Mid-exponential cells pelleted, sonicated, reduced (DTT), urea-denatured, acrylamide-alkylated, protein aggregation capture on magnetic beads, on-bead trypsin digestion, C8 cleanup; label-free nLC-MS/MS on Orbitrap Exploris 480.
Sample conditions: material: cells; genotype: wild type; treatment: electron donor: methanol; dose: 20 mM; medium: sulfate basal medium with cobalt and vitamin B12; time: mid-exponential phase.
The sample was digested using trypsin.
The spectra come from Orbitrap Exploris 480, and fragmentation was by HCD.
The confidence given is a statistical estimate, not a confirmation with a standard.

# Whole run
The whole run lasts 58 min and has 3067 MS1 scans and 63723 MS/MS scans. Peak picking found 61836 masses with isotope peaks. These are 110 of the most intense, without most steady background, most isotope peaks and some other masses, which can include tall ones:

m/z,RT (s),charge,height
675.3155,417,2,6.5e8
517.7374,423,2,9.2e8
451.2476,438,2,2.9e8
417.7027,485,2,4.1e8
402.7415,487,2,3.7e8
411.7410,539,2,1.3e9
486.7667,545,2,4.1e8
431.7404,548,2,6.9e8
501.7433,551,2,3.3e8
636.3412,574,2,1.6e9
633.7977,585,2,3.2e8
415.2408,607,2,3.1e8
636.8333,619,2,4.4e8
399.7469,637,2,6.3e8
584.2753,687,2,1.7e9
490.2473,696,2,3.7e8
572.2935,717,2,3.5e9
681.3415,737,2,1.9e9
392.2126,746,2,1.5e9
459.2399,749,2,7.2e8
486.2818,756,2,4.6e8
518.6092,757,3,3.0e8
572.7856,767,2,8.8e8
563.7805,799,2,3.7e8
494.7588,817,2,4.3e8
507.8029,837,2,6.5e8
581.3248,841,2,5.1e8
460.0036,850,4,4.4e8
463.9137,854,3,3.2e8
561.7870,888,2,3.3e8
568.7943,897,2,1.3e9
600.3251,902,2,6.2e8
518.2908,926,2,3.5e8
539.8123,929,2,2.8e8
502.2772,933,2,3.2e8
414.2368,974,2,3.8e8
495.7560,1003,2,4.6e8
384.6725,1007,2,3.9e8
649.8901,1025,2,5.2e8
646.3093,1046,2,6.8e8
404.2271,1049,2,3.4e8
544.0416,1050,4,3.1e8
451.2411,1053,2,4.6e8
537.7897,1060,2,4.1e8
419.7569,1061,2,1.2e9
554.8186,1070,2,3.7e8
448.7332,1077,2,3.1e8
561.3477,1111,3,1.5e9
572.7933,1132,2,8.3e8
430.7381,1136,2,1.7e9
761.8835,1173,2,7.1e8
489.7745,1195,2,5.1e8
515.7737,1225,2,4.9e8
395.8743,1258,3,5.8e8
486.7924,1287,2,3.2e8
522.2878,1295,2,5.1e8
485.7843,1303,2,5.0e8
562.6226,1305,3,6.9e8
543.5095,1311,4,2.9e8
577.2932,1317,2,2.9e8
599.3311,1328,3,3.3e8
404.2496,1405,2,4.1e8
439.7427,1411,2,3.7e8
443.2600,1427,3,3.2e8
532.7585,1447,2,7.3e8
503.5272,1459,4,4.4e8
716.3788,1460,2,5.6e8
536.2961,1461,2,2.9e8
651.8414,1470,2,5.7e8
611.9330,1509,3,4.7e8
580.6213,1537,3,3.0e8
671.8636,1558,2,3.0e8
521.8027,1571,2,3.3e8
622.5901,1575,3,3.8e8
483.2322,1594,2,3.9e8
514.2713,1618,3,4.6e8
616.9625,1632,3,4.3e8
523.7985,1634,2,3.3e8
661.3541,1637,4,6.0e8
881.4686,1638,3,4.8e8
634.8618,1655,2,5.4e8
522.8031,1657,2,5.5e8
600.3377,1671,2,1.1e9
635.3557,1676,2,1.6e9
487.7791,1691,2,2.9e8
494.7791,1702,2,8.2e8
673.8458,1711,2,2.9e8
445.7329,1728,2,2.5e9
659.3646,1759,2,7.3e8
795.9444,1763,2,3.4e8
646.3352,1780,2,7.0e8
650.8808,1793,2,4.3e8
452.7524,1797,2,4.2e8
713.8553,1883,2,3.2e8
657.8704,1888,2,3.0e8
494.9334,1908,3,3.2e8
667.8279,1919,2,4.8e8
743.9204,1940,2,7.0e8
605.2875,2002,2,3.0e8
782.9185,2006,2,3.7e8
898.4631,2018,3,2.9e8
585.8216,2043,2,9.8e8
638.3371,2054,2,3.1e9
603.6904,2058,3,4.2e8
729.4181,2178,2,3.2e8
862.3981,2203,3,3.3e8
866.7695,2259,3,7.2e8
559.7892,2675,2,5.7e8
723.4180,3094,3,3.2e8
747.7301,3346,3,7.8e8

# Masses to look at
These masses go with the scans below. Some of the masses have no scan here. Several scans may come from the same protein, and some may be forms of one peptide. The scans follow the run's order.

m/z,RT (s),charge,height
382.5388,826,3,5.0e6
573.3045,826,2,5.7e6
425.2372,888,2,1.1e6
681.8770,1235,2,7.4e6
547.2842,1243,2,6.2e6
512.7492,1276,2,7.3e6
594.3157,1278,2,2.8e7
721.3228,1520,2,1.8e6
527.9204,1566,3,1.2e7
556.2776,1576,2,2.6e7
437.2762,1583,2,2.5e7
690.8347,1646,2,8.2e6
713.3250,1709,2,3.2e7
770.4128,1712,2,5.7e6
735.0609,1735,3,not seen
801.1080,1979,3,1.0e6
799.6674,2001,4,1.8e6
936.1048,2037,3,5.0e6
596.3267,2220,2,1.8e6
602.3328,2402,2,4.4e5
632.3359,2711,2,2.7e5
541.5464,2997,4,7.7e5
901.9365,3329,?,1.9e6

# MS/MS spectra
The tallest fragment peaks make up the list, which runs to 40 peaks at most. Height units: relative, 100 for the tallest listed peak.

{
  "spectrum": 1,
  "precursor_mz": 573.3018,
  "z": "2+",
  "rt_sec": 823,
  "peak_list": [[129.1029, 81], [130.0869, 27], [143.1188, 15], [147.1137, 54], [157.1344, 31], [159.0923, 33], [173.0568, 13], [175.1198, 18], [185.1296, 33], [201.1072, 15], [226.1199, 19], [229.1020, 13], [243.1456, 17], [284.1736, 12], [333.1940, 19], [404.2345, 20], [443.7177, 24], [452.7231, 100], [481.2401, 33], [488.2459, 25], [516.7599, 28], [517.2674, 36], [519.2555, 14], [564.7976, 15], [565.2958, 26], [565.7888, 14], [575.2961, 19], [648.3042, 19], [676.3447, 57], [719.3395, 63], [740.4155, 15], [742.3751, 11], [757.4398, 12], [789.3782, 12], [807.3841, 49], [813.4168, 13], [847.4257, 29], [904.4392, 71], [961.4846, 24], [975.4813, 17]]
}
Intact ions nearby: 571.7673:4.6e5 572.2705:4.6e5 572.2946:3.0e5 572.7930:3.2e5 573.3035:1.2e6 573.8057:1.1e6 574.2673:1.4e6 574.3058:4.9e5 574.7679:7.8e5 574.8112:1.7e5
Assignments: {"129.10": "y1-H2O", "719.34": "y6", "147.11": "y1", "185.13": "b2", "159.09": "imm. W", "481.24": "y8^2", "157.13": "a2", "847.43": "y7", "516.76": "y9^2", "130.09": "y1-NH3", "961.48": "y8", "404.23": "y3", "333.19": "y2", "648.30": "y5", "243.15": "int(NK)", "564.80": "p-NH3^2", "519.26": "y4", "813.42": "b8", "742.38": "b7"}
Sequence: LANKAEDAWK
How sure: firm
Apparently also in the isolation window: GDAPMTSGFHK [z=2] - b2 173.06, y2 284.17, y5 575.30, y6 676.34, y7 807.38, y8 904.44, y9 975.48

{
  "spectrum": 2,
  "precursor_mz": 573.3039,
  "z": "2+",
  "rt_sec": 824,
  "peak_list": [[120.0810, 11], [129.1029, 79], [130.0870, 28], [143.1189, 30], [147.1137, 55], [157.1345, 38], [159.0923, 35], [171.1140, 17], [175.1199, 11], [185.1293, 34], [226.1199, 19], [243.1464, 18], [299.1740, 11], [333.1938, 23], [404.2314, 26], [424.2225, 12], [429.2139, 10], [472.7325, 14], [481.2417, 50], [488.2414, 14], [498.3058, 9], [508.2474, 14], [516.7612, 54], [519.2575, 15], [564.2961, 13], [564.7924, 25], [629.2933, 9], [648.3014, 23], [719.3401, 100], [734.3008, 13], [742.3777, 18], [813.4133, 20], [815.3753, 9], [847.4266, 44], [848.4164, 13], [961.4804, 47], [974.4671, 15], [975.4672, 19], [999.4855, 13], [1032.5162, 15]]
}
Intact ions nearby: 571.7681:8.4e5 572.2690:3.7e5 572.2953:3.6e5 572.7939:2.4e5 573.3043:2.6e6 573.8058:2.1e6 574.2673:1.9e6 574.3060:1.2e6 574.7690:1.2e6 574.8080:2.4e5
Same precursor as scan 1 and at about the same time. The peaks in common include scan 1's y2, y3, y4, y5, y6, y8, y8^2 and y9^2.
Assignments: {"719.34": "y6", "129.10": "y1-H2O", "147.11": "y1", "516.76": "y9^2", "481.24": "y8^2", "961.48": "y8", "157.13": "a2", "159.09": "imm. W", "185.13": "b2", "130.09": "y1-NH3", "404.23": "y3", "564.79": "p-NH3^2", "333.19": "y2", "648.30": "y5", "813.41": "b8", "742.38": "b7", "243.15": "int(NK)", "519.26": "y4", "1032.52": "y9", "472.73": "y8-NH3^2", "508.25": "y9-NH3^2", "564.30": "p-H2O^2", "999.49": "b9", "424.22": "y7^2", "299.17": "b3", "498.31": "b5"}
Sequence: LANKAEDAWK
How sure: firm

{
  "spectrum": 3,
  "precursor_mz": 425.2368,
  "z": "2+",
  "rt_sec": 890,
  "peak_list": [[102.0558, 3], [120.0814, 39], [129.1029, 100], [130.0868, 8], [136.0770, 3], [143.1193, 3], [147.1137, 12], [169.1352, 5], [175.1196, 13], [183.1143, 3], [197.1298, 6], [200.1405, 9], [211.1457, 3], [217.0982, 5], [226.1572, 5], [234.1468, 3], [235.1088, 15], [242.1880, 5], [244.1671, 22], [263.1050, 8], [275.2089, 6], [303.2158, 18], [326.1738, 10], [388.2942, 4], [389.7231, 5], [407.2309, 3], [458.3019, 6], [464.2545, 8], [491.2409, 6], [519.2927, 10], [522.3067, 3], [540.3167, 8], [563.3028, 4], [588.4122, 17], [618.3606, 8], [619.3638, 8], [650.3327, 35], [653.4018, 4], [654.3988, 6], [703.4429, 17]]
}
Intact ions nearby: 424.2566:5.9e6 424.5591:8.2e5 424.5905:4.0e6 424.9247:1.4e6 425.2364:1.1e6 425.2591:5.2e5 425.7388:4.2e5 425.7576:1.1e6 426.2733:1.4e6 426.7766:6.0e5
Assignments: {"129.10": "y1-H2O", "650.33": "y5", "244.17": "y2", "147.11": "y1", "200.14": "b2", "464.25": "y4", "130.09": "y1-NH3", "226.16": "y2-H2O", "407.23": "y3", "183.11": "b2-NH3", "136.08": "imm. Y"}
Sequence: AKWGYPK
How sure: firm

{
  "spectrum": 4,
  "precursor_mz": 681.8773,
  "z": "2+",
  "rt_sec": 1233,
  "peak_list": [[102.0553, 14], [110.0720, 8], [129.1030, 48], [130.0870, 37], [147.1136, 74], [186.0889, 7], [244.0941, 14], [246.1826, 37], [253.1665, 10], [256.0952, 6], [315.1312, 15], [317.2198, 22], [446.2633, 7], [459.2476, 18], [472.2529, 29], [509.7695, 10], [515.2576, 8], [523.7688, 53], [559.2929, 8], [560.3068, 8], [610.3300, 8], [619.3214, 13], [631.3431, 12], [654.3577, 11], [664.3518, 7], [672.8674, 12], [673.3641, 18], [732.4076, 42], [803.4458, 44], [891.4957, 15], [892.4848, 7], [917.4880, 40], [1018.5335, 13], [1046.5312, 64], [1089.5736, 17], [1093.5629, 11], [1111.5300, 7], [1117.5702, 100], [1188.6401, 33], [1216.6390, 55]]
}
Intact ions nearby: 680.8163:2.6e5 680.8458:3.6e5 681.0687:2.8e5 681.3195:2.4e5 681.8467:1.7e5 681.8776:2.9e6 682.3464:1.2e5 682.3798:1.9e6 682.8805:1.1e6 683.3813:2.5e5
Assignments: {"1117.57": "b10", "147.11": "y1", "1046.53": "b9", "1216.64": "b11", "523.77": "b9^2", "129.10": "y1-H2O", "803.45": "b7", "732.41": "b6", "917.49": "b8", "130.09": "y1-NH3", "246.18": "y2", "1188.64": "a11", "472.25": "b4", "317.22": "y3", "459.25": "b8^2", "673.36": "p-NH3^2", "1089.57": "a10", "315.13": "int(ANE)", "891.50": "y8", "102.06": "imm. E", "244.09": "int(NE)", "619.32": "b5", "1018.53": "a9", "672.87": "p-H2O^2", "631.34": "y6", "1093.56": "y10", "253.17": "b2-NH3", "559.29": "b10^2", "560.31": "y5", "515.26": "b9-NH3^2", "446.26": "y4", "186.09": "int(AN)"}
Sequence: LRSDFIANEAVK
How sure: firm

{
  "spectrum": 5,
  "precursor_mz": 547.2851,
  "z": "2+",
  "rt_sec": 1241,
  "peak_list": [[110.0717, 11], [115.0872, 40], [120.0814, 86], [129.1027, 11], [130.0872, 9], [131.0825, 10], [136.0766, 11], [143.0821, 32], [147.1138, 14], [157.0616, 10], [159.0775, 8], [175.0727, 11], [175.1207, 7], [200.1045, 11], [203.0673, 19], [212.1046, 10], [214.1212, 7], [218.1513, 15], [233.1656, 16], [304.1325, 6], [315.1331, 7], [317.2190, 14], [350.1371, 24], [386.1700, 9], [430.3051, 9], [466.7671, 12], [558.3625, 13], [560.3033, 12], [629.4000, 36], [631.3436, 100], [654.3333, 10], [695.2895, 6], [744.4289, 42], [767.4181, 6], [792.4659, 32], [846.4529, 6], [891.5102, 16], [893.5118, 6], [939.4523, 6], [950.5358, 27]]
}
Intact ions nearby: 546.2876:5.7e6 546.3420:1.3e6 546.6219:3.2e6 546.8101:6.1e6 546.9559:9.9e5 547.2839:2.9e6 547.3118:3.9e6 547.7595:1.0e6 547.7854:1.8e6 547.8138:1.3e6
Relative to scan 4, this peptide measures about 269.18 Da lighter. The peaks in common include that scan's y1, y3, y5 and y6. Moved by the same mass: that scan's b4 to 203.07 (b2 here), b5 to 350.14 (b3 here).
Assignments: {"631.34": "y6", "120.08": "imm. F", "744.43": "y7", "350.14": "b3", "203.07": "b2", "147.11": "y1", "317.22": "y3", "560.30": "y5", "129.10": "y1-H2O", "175.07": "a2", "130.09": "y1-NH3", "386.17": "int(ANEA)", "315.13": "int(ANE)"}
Sequence: SDFIANEAVK
How sure: firm
Apparently also in the isolation window: AAGTYAQLVAK [z=2] - b2 143.08, b3 200.10, y2 218.15, y4 430.31, y5 558.36, y6 629.40, y7 792.47, y8 893.51, y9 950.54

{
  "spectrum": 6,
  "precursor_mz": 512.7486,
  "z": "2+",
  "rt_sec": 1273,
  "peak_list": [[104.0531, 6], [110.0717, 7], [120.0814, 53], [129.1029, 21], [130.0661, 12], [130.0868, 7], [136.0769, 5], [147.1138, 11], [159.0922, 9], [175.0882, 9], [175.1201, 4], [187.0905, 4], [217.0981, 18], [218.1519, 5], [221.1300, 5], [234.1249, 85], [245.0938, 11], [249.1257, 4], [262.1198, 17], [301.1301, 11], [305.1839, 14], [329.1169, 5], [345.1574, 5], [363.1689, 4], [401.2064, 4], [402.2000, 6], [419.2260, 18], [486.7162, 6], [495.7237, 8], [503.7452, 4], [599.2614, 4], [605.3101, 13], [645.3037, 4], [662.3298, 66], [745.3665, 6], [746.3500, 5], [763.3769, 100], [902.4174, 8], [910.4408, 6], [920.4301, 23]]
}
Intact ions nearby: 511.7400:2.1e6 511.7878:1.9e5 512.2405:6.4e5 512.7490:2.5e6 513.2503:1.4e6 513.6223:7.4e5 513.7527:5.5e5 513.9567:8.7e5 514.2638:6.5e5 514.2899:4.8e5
Assignments: {"763.38": "y7", "234.12": "a2", "662.33": "y6", "120.08": "imm. F", "129.10": "y1-H2O", "419.23": "y4", "262.12": "b2", "305.18": "y3", "605.31": "y5", "147.11": "y1", "245.09": "b2-NH3", "301.13": "int(WN)", "159.09": "imm. W", "130.09": "y1-NH3", "745.37": "y7-H2O", "910.44": "y8", "402.20": "y4-NH3", "218.15": "y2", "345.16": "b3-H2O", "221.13": "int(FT-CO)", "746.35": "y7-NH3", "249.13": "int(FT)", "363.17": "b3", "503.75": "p-H2O^2", "645.30": "y6-NH3"}
Sequence: NFTGWNSAK
How sure: firm

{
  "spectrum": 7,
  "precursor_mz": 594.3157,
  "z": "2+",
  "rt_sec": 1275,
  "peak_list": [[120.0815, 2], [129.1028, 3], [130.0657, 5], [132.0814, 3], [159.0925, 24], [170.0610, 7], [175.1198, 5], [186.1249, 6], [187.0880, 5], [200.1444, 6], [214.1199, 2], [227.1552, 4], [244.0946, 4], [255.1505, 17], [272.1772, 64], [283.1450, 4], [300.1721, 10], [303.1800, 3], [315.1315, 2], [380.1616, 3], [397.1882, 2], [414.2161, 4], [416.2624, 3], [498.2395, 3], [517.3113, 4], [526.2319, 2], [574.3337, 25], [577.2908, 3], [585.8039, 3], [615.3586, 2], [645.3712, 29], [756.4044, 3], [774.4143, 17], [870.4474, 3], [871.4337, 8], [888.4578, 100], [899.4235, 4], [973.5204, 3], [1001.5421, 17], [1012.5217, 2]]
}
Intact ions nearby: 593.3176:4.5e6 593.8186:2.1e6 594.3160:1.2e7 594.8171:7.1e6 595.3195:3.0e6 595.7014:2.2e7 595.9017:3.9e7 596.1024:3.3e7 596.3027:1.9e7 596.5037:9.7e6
Assignments: {"888.46": "y8", "272.18": "a2", "645.37": "y6", "574.33": "y5", "159.09": "imm. W", "1001.54": "y9", "774.41": "y7", "300.17": "b2", "871.43": "y8-NH3", "175.12": "y1", "244.09": "int(NE)", "517.31": "y4", "414.22": "b3", "416.26": "y3", "870.45": "y8-H2O", "303.18": "y2", "756.40": "y7-H2O", "585.80": "p-NH3^2", "397.19": "b3-NH3", "315.13": "int(NEA)", "526.23": "b4-NH3"}
Sequence: WINEAGTIQR
How sure: firm

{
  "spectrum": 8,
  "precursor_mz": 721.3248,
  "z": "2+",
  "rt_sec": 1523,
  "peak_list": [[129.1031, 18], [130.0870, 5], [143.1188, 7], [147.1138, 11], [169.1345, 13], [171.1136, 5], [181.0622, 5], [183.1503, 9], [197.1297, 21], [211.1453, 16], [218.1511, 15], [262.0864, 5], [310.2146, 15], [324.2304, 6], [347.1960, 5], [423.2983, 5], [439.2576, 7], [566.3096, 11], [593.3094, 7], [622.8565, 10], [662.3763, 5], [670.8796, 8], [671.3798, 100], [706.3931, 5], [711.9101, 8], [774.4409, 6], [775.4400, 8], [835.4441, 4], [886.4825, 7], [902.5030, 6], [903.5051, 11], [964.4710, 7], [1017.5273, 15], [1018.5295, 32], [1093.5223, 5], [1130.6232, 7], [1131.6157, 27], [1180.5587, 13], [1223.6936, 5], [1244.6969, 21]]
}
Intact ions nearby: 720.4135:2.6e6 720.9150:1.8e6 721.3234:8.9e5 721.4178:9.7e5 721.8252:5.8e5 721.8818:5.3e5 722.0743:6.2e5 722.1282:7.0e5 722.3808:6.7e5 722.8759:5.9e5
Assignments: {"1180.56": "y10", "964.47": "y8", "593.31": "y5", "262.09": "b2", "1093.52": "y9", "706.39": "y6", "835.44": "y7"}
Sequence: NM(+15.99)SEEEITSMVR
How sure: good

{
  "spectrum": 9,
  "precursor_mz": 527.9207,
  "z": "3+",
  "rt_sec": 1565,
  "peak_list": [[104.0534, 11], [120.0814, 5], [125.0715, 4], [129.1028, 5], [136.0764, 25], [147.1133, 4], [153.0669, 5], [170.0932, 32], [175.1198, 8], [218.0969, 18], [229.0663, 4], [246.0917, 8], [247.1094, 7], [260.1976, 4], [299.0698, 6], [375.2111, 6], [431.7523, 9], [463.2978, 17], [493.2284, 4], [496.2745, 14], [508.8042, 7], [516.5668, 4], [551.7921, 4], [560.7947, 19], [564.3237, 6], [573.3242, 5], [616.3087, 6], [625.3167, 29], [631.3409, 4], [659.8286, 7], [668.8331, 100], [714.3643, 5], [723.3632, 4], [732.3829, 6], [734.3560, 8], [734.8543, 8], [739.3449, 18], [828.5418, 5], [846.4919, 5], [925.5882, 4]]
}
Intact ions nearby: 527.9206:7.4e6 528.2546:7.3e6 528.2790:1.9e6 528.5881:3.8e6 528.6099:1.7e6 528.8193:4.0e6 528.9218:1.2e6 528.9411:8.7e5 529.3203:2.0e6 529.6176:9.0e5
Assignments: {"668.83": "y11^2", "625.32": "y10^2", "560.79": "y9^2", "218.10": "a2", "496.27": "y8^2", "104.05": "imm. M", "431.75": "y7^2", "734.85": "y12^2 iso1", "246.09": "b2", "734.36": "y12^2", "175.12": "y1", "659.83": "y11-H2O^2", "616.31": "y10-H2O^2", "732.38": "y6-NH3", "375.21": "y6^2", "229.07": "b2-NH3", "631.34": "y5-NH3", "551.79": "y9-H2O^2"}
Sequence: NMSEEEITSMVRR
How sure: firm

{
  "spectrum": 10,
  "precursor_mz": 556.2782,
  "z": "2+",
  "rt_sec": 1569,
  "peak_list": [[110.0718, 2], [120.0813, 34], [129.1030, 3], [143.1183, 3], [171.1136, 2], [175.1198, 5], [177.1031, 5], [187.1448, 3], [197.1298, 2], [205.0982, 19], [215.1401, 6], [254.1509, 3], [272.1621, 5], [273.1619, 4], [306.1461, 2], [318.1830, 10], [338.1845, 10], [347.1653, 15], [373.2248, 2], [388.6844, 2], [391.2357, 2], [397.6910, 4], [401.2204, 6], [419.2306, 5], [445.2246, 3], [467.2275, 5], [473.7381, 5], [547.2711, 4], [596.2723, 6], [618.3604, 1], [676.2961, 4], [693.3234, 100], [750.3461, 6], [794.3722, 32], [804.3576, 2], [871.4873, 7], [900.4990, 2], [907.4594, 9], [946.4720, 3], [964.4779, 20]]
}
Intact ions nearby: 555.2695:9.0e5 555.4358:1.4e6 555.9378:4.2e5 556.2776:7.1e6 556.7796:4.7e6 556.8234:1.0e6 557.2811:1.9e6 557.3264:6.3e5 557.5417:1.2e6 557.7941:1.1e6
Assignments: {"693.32": "y5", "120.08": "imm. F", "794.37": "y6", "964.48": "y8", "205.10": "b2", "347.17": "y5^2", "338.18": "y2", "318.18": "b3", "907.46": "y7", "215.14": "int(LT)", "596.27": "y4", "401.22": "b4-H2O", "419.23": "b4", "272.16": "int(GLT)", "467.23": "y3", "175.12": "y1", "177.10": "a2", "473.74": "y8-H2O^2", "547.27": "p-H2O^2", "397.69": "y6^2", "676.30": "y5-NH3", "254.15": "int(GLT-H2O)", "187.14": "int(LT-CO)", "143.12": "int(GL-CO)", "946.47": "y8-H2O", "445.22": "y7-H2O^2", "171.11": "int(GL)", "388.68": "y6-H2O^2", "197.13": "int(LT-H2O)", "391.24": "a4"}
Sequence: FGLTPEEYR
How sure: firm

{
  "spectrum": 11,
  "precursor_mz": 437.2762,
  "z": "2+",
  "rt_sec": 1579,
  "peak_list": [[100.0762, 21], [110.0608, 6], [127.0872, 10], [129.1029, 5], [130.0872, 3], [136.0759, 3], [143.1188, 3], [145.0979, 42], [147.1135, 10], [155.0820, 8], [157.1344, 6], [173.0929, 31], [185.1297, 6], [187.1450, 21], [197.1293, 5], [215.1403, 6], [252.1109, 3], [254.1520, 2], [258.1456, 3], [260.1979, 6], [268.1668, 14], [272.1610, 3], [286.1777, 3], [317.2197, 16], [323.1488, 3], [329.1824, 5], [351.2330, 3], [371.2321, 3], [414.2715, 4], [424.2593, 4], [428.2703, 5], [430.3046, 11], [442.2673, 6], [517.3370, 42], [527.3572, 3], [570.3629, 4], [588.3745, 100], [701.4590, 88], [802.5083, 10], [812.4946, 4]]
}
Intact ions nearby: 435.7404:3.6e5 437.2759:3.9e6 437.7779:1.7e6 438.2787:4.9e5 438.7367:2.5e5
Assignments: {"588.37": "y6", "701.46": "y7", "517.34": "y5", "145.10": "a2", "173.09": "b2", "187.15": "int(TL-CO)", "317.22": "y3", "268.17": "b3-H2O", "430.30": "y4", "147.11": "y1", "802.51": "y8", "155.08": "b2-H2O", "157.13": "int(LA-CO)", "260.20": "y2", "215.14": "int(TL)", "185.13": "int(LA)", "197.13": "int(TL-H2O)", "129.10": "y1-H2O", "428.27": "p-H2O^2", "329.18": "int(ASLG)", "570.36": "y6-H2O", "351.23": "y7^2", "130.09": "y1-NH3", "272.16": "int(LAS)", "286.18": "b3", "258.15": "int(SLG)", "371.23": "int(SLGL)", "254.15": "int(LAS-H2O)"}
Sequence: ATLASLGLK
How sure: firm

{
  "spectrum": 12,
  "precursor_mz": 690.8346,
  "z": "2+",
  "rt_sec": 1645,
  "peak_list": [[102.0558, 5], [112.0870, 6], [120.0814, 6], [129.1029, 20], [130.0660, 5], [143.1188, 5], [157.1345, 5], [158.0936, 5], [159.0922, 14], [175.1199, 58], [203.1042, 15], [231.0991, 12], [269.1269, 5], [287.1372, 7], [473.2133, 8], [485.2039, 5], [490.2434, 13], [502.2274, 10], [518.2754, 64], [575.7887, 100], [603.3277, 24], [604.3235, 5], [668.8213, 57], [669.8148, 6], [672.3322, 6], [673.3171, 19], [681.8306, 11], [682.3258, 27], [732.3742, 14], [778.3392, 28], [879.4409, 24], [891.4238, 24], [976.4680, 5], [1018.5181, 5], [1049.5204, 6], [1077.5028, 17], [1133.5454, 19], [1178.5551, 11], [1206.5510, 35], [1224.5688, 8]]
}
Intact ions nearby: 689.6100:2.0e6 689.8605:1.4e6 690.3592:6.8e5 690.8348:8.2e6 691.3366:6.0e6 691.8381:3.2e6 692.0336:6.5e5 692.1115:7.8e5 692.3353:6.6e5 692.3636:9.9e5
Assignments: {"575.79": "y8^2", "518.28": "y7^2", "175.12": "y1", "1206.55": "b9", "778.34": "b6", "682.33": "p-NH3^2", "891.42": "b7", "603.33": "y4", "879.44": "y6", "1133.55": "y8-NH3", "1077.50": "b8", "203.10": "a2", "159.09": "imm. W", "732.37": "y5", "490.24": "y3", "231.10": "b2", "1178.56": "a9", "681.83": "p-H2O^2", "502.23": "b4", "473.21": "y3-NH3", "287.14": "y2-NH3", "120.08": "imm. F", "112.09": "imm. R-NH3", "485.20": "b4-NH3", "158.09": "y1-NH3", "102.06": "imm. E", "1018.52": "y7-NH3"}
Sequence: TEDRFEIWER
How sure: firm

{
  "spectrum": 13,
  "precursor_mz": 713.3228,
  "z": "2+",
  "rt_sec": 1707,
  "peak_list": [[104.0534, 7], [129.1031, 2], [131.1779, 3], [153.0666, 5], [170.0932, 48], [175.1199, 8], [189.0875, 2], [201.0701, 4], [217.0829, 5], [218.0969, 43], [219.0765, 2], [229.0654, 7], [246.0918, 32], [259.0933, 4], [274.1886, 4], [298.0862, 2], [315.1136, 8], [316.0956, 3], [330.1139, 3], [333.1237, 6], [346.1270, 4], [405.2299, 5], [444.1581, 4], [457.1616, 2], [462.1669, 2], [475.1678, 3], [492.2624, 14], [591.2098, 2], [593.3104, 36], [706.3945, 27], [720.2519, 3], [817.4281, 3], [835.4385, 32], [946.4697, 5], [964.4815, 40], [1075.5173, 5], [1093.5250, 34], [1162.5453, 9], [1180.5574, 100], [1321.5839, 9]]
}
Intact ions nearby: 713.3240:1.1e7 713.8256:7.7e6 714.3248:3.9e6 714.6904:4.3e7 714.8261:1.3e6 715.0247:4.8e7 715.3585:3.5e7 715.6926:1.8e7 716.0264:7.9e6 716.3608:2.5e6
Against scan 8, this peptide measures about 16.00 Da lighter. Shared peaks include scan 8's y5, y6, y7, y8, y9 and y10.
Assignments: {"1180.56": "y10", "218.10": "a2", "964.48": "y8", "593.31": "y5", "1093.53": "y9", "246.09": "b2", "835.44": "y7", "706.39": "y6", "492.26": "y4", "1162.55": "y10-H2O", "175.12": "y1", "315.11": "b3-H2O", "229.07": "b2-NH3", "104.05": "imm. M", "333.12": "b3", "1075.52": "y9-H2O", "217.08": "int(SE)", "946.47": "y8-H2O", "405.23": "y3", "444.16": "b4-H2O", "346.13": "int(SEE)", "274.19": "y2", "259.09": "int(EE)", "316.10": "b3-NH3", "475.17": "int(SEEE)", "720.25": "b6", "817.43": "y7-H2O", "591.21": "b5", "189.09": "int(TS)", "462.17": "b4"}
Sequence: NMSEEEITSMVR
How sure: firm

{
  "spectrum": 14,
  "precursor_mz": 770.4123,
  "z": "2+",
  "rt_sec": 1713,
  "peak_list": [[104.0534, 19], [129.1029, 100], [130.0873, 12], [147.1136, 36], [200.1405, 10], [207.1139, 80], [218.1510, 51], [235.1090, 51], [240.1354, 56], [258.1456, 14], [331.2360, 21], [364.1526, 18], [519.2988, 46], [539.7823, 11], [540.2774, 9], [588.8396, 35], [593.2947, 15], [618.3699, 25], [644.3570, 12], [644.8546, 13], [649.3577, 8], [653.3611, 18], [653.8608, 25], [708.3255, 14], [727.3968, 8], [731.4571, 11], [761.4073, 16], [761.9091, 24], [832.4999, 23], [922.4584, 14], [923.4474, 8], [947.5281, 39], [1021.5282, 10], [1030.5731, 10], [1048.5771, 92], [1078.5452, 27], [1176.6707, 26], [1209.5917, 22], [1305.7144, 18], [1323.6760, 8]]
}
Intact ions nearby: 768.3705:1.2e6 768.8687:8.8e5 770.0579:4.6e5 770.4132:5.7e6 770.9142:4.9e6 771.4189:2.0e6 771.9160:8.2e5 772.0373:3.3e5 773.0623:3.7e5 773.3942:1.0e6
Assignments: {"129.10": "y1-H2O", "1048.58": "y10", "207.11": "a2", "240.14": "int(EK-H2O)", "235.11": "b2", "218.15": "y2", "519.30": "y5", "947.53": "y9", "147.11": "y1", "588.84": "y11^2", "1078.55": "b10", "1176.67": "y11", "618.37": "y6", "653.86": "y12^2 iso1", "761.91": "p-H2O^2 iso1", "832.50": "y8", "1209.59": "b11", "331.24": "y3", "104.05": "imm. M", "1305.71": "y12", "364.15": "b3", "653.36": "y12^2", "761.41": "p-H2O^2", "593.29": "b5", "258.15": "int(EK)", "708.33": "b6", "922.46": "b8", "644.85": "y12-NH3^2", "130.09": "y1-NH3", "644.36": "y12-H2O^2", "731.46": "y7", "539.78": "b10^2", "1030.57": "y10-H2O", "200.14": "y2-H2O", "1021.53": "b9"}
Sequence: SFEKTDTLVGMIAK
How sure: firm

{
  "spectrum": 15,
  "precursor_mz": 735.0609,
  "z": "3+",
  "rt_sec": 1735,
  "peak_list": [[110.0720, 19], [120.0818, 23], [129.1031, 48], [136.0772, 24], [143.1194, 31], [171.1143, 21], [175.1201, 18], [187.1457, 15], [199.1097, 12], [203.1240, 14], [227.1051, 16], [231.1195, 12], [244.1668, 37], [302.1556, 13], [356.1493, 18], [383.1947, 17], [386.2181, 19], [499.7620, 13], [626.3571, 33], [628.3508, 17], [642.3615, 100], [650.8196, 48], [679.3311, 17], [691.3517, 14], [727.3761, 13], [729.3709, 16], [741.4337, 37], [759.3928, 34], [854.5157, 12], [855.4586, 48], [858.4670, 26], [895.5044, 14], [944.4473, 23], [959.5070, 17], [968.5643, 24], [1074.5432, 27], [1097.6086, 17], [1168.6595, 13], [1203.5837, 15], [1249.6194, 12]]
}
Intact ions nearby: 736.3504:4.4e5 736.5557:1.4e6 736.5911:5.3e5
Assignments: {"855.46": "y9", "129.10": "y1-H2O", "244.17": "y2", "626.36": "y6", "143.12": "a2", "171.11": "b2", "356.15": "int(PEE)", "383.19": "int(PAVD)", "729.37": "p-NH3^3", "1249.62": "b14"}
Sequence: GLVSAGPGLAAPEEVGATPAVDPK
How sure: tentative

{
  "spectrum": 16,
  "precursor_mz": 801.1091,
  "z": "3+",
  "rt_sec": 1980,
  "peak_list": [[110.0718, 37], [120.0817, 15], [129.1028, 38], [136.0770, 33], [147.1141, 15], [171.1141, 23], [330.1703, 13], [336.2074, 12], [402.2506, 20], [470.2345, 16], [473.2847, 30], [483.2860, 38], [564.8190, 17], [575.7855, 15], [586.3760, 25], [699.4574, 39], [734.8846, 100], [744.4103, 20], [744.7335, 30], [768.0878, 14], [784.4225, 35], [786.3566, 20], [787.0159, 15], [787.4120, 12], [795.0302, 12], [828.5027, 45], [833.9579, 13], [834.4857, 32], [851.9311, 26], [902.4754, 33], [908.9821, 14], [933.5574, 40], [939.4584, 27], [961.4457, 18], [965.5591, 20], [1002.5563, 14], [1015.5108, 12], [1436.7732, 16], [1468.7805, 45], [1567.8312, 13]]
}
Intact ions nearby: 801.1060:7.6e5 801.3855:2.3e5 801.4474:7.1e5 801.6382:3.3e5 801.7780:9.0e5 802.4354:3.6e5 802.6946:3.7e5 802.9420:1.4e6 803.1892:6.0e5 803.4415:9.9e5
Assignments: {"734.88": "y14^2", "828.50": "y8", "1468.78": "y14", "933.56": "b9", "699.46": "y7", "483.29": "y9^2", "110.07": "imm. H", "784.42": "y15^2", "136.08": "imm. Y", "902.48": "y17^2", "834.49": "b8", "473.28": "y5", "851.93": "b16^2", "586.38": "y6", "171.11": "b2", "965.56": "y9", "402.25": "y4", "744.41": "y21^3", "564.82": "y10^2", "1436.77": "b14", "768.09": "y22^3", "1002.56": "y19^2", "1567.83": "y15", "833.96": "y16^2", "336.21": "int(HVV)", "787.41": "b15^2"}
Sequence: VAVQSLHVVPGGEYHELLAGLGR
How sure: firm

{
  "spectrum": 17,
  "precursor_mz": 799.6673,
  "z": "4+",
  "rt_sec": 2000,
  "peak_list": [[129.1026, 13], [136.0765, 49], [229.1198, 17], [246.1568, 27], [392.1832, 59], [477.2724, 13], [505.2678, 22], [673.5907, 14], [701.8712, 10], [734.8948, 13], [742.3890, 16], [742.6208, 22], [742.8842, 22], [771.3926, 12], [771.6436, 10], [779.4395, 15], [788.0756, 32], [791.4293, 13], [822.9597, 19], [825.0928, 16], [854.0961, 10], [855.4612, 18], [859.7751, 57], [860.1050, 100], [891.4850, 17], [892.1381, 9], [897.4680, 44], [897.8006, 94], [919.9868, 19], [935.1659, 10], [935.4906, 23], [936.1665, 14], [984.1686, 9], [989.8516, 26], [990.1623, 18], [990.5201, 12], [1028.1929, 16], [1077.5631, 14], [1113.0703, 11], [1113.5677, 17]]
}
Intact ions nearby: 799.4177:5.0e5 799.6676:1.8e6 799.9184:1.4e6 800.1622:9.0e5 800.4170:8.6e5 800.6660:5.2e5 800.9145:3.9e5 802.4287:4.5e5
Assignments: none
Sequence: unknown

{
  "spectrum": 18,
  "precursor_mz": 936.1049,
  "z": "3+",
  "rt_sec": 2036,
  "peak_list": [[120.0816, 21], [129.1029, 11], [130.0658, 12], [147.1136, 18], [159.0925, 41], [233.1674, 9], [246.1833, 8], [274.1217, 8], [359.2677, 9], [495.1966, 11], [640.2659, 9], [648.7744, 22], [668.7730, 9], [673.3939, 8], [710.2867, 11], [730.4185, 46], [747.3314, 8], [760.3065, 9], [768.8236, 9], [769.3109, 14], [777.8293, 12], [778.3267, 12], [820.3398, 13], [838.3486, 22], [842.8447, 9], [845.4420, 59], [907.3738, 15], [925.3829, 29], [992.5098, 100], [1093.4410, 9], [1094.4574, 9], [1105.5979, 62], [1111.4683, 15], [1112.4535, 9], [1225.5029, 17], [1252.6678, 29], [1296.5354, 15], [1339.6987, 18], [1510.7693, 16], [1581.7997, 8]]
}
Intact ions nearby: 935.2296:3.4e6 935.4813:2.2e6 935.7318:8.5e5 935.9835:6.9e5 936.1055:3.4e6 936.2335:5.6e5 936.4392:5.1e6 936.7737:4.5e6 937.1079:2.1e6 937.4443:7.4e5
Assignments: {"992.51": "y9", "1105.60": "y10", "845.44": "y8", "730.42": "y7", "159.09": "imm. W", "1252.67": "y11", "925.38": "b10", "648.77": "b13^2", "838.35": "b9", "120.08": "imm. F", "1339.70": "y12", "147.11": "y1", "1225.50": "b12", "1510.77": "y14", "1296.54": "b13", "1111.47": "b11", "907.37": "b10-H2O", "769.31": "b16-NH3^2", "820.34": "b9-H2O", "778.33": "b16^2 iso1", "777.83": "b16^2", "129.10": "y1-H2O", "710.29": "b8", "495.20": "b5", "768.82": "b16-H2O^2", "640.27": "b13-NH3^2", "359.27": "y3", "1093.44": "b11-H2O", "842.84": "b17-NH3^2", "668.77": "b14-NH3^2", "274.12": "int(SW)", "1581.80": "y15", "673.39": "y6", "246.18": "y2"}
Sequence: GGEHNGGTQSWNAGNSFLFDGGQELVK
How sure: firm

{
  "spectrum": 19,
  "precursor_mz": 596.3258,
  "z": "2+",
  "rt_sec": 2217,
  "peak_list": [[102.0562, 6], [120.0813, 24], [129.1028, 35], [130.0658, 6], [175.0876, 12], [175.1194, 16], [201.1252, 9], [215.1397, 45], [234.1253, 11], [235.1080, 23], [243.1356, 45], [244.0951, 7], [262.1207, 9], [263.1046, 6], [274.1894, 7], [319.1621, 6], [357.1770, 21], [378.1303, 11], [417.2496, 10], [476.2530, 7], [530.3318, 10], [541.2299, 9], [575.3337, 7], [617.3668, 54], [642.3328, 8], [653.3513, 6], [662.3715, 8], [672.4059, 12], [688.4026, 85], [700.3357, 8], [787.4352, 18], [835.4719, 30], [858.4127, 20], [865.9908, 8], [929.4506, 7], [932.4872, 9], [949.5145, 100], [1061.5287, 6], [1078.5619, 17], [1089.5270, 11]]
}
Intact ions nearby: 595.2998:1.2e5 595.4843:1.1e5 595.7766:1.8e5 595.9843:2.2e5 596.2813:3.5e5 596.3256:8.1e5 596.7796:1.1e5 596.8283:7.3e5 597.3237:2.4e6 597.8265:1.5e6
Assignments: {"949.51": "y8", "688.40": "y6", "617.37": "y5", "243.14": "b2", "215.14": "a2", "835.47": "y7", "120.08": "imm. F", "357.18": "b3", "1078.56": "y9", "175.12": "y1", "234.13": "int(NF-CO)", "417.25": "y3", "530.33": "y4", "262.12": "int(NF)", "201.13": "int(SL)", "932.49": "y8-NH3", "244.10": "int(EN)", "102.06": "imm. E", "1061.53": "y9-NH3"}
Sequence: LENFASLLER
How sure: firm

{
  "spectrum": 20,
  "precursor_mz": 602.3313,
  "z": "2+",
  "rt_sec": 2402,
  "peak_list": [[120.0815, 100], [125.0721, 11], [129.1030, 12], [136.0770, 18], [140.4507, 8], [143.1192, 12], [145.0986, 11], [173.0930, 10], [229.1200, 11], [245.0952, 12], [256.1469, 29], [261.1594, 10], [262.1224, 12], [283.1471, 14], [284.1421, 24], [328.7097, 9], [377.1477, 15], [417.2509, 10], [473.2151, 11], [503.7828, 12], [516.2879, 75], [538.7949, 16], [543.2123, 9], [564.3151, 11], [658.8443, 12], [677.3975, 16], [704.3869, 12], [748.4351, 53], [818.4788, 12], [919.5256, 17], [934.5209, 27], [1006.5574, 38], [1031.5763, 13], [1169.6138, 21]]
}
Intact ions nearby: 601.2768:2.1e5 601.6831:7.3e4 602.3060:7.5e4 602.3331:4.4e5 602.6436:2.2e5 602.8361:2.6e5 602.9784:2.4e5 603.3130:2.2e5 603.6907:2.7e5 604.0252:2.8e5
Assignments: {"120.08": "imm. F", "516.29": "y10^2", "748.44": "y8", "256.15": "int(PW-CO)", "934.52": "y9", "284.14": "int(PW)", "677.40": "y7", "1031.58": "y10", "129.10": "y1-H2O", "145.10": "a2", "564.32": "y6", "261.16": "y3", "173.09": "b2", "417.25": "y5"}
Sequence: ATPWALFGVGGK
How sure: firm
Apparently also in the isolation window: FNDLFYSGLMRPFAK [z=3] - b2 262.12, b3 377.15, y8 919.53, y9 1006.56, y10 1169.61

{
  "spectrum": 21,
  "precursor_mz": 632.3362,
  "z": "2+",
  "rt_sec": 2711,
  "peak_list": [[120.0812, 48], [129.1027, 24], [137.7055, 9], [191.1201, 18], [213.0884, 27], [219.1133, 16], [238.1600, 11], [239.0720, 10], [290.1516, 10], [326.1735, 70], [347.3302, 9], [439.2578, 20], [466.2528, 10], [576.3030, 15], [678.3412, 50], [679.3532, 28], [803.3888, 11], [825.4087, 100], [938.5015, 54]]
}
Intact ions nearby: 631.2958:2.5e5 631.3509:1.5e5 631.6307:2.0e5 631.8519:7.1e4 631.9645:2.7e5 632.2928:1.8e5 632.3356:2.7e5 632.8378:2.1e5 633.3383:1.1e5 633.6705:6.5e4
Assignments: {"825.41": "y7", "326.17": "b3", "938.50": "y8", "678.34": "y6", "120.08": "imm. F", "213.09": "b2", "439.26": "b4"}
Sequence: DPLLFFGAMPR
How sure: good

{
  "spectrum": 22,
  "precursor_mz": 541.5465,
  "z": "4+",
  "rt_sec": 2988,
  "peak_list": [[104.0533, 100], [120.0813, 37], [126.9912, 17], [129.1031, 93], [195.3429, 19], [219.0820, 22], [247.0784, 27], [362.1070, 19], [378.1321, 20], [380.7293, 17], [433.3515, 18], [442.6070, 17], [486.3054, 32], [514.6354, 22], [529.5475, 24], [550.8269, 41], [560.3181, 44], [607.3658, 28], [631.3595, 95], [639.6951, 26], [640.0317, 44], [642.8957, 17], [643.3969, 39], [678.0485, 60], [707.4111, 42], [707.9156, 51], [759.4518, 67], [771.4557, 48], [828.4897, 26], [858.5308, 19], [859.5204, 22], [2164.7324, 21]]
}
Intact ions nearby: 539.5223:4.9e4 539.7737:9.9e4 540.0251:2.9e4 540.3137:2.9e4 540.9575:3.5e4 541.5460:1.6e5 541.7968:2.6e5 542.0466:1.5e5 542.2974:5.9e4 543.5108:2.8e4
Assignments: {"104.05": "imm. M", "631.36": "y6", "759.45": "y7", "678.05": "y18^3", "707.92": "y13^2 iso1", "771.46": "y14^2", "560.32": "y5", "640.03": "y17^3 iso1", "707.41": "y13^2", "550.83": "y10^2", "120.08": "imm. F", "486.31": "y9^2", "607.37": "y11^2", "247.08": "b2", "639.70": "y17^3", "219.08": "a2", "514.64": "y14^3", "378.13": "int(DDF)", "858.53": "y8", "362.11": "b3", "642.90": "y12^2"}
Sequence: MDDFLKEALEIVKAQASVR
How sure: firm

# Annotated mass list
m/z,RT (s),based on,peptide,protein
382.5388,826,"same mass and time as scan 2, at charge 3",LANKAEDAWK,Outer membrane homotrimeric porin (A0A4P6HHL4)
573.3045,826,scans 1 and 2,LANKAEDAWK,Outer membrane homotrimeric porin (A0A4P6HHL4)
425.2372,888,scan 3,AKWGYPK,Transcriptional regulator (A0A4P6HZB3)
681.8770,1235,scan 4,LRSDFIANEAVK,Outer membrane homotrimeric porin (A0A4P6HHL4)
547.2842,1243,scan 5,SDFIANEAVK,Outer membrane homotrimeric porin (A0A4P6HHL4)
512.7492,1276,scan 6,NFTGWNSAK,Outer membrane homotrimeric porin (A0A4P6HHL4)
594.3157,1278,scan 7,WINEAGTIQR,Outer membrane homotrimeric porin (A0A4P6HHL4)
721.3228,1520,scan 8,NM(+15.99)SEEEITSMVR,Transcriptional regulator (A0A4P6HZB3)
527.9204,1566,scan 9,NMSEEEITSMVRR,Transcriptional regulator (A0A4P6HZB3)
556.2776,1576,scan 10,FGLTPEEYR,Transcriptional regulator (A0A4P6HZB3)
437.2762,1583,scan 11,ATLASLGLK,50S ribosomal protein L30 (A0A4P6HMZ5)
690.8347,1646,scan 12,TEDRFEIWER,Outer membrane homotrimeric porin (A0A4P6HHL4)
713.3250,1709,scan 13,NMSEEEITSMVR,Transcriptional regulator (A0A4P6HZB3)
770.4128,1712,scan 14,SFEKTDTLVGMIAK,50S ribosomal protein L30 (A0A4P6HMZ5)
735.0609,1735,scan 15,GLVSAGPGLAAPEEVGATPAVDPK (uncertain),"Transcriptional regulator (A0A4P6HZB3), if the peptide is right"
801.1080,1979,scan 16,VAVQSLHVVPGGEYHELLAGLGR,Sirohydrochlorin cobaltochelatase (A0A4P6HL26)
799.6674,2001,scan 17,no label,-
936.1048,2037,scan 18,GGEHNGGTQSWNAGNSFLFDGGQELVK,Outer membrane homotrimeric porin (A0A4P6HHL4)
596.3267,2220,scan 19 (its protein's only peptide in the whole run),LENFASLLER,Uncharacterized protein (A0A4P6HG84) (rests on one peptide)
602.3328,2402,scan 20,ATPWALFGVGGK,Outer membrane homotrimeric porin (A0A4P6HHL4)
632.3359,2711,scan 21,DPLLFFGAMPR,Sirohydrochlorin cobaltochelatase (A0A4P6HL26)
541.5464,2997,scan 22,MDDFLKEALEIVKAQASVR,Transcriptional regulator (A0A4P6HZB3)
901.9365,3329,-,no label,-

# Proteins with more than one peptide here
- Scans 1, 2, 4, 5, 6, 7, 12, 18 and 20: 8 peptides of Outer membrane homotrimeric porin (C3Y92_01455, A0A4P6HHL4, Solidesulfovibrio carbinolicus). These scans cover residues 44-62, 67-76, 79-90, 215-226, 346-372 and 480-489 of its 498 residues.
- Scans 3, 8, 9, 10, 13 and 22: 5 peptides of Transcriptional regulator (C3Y92_05515, A0A4P6HZB3, Solidesulfovibrio carbinolicus). These scans cover residues 1-32 and 90-105 of its 137 residues. Scan 15 may belong here too.
- Scans 11 and 14: 2 peptides of 50S ribosomal protein L30 (C3Y92_14860, A0A4P6HMZ5, Solidesulfovibrio carbinolicus). These scans cover residues 21-29 and 36-49 of its 59 residues.
- Scans 16 and 21: 2 peptides of Sirohydrochlorin cobaltochelatase (C3Y92_00325, A0A4P6HL26, Solidesulfovibrio carbinolicus). These scans cover residues 76-98 and 169-179 of its 268 residues.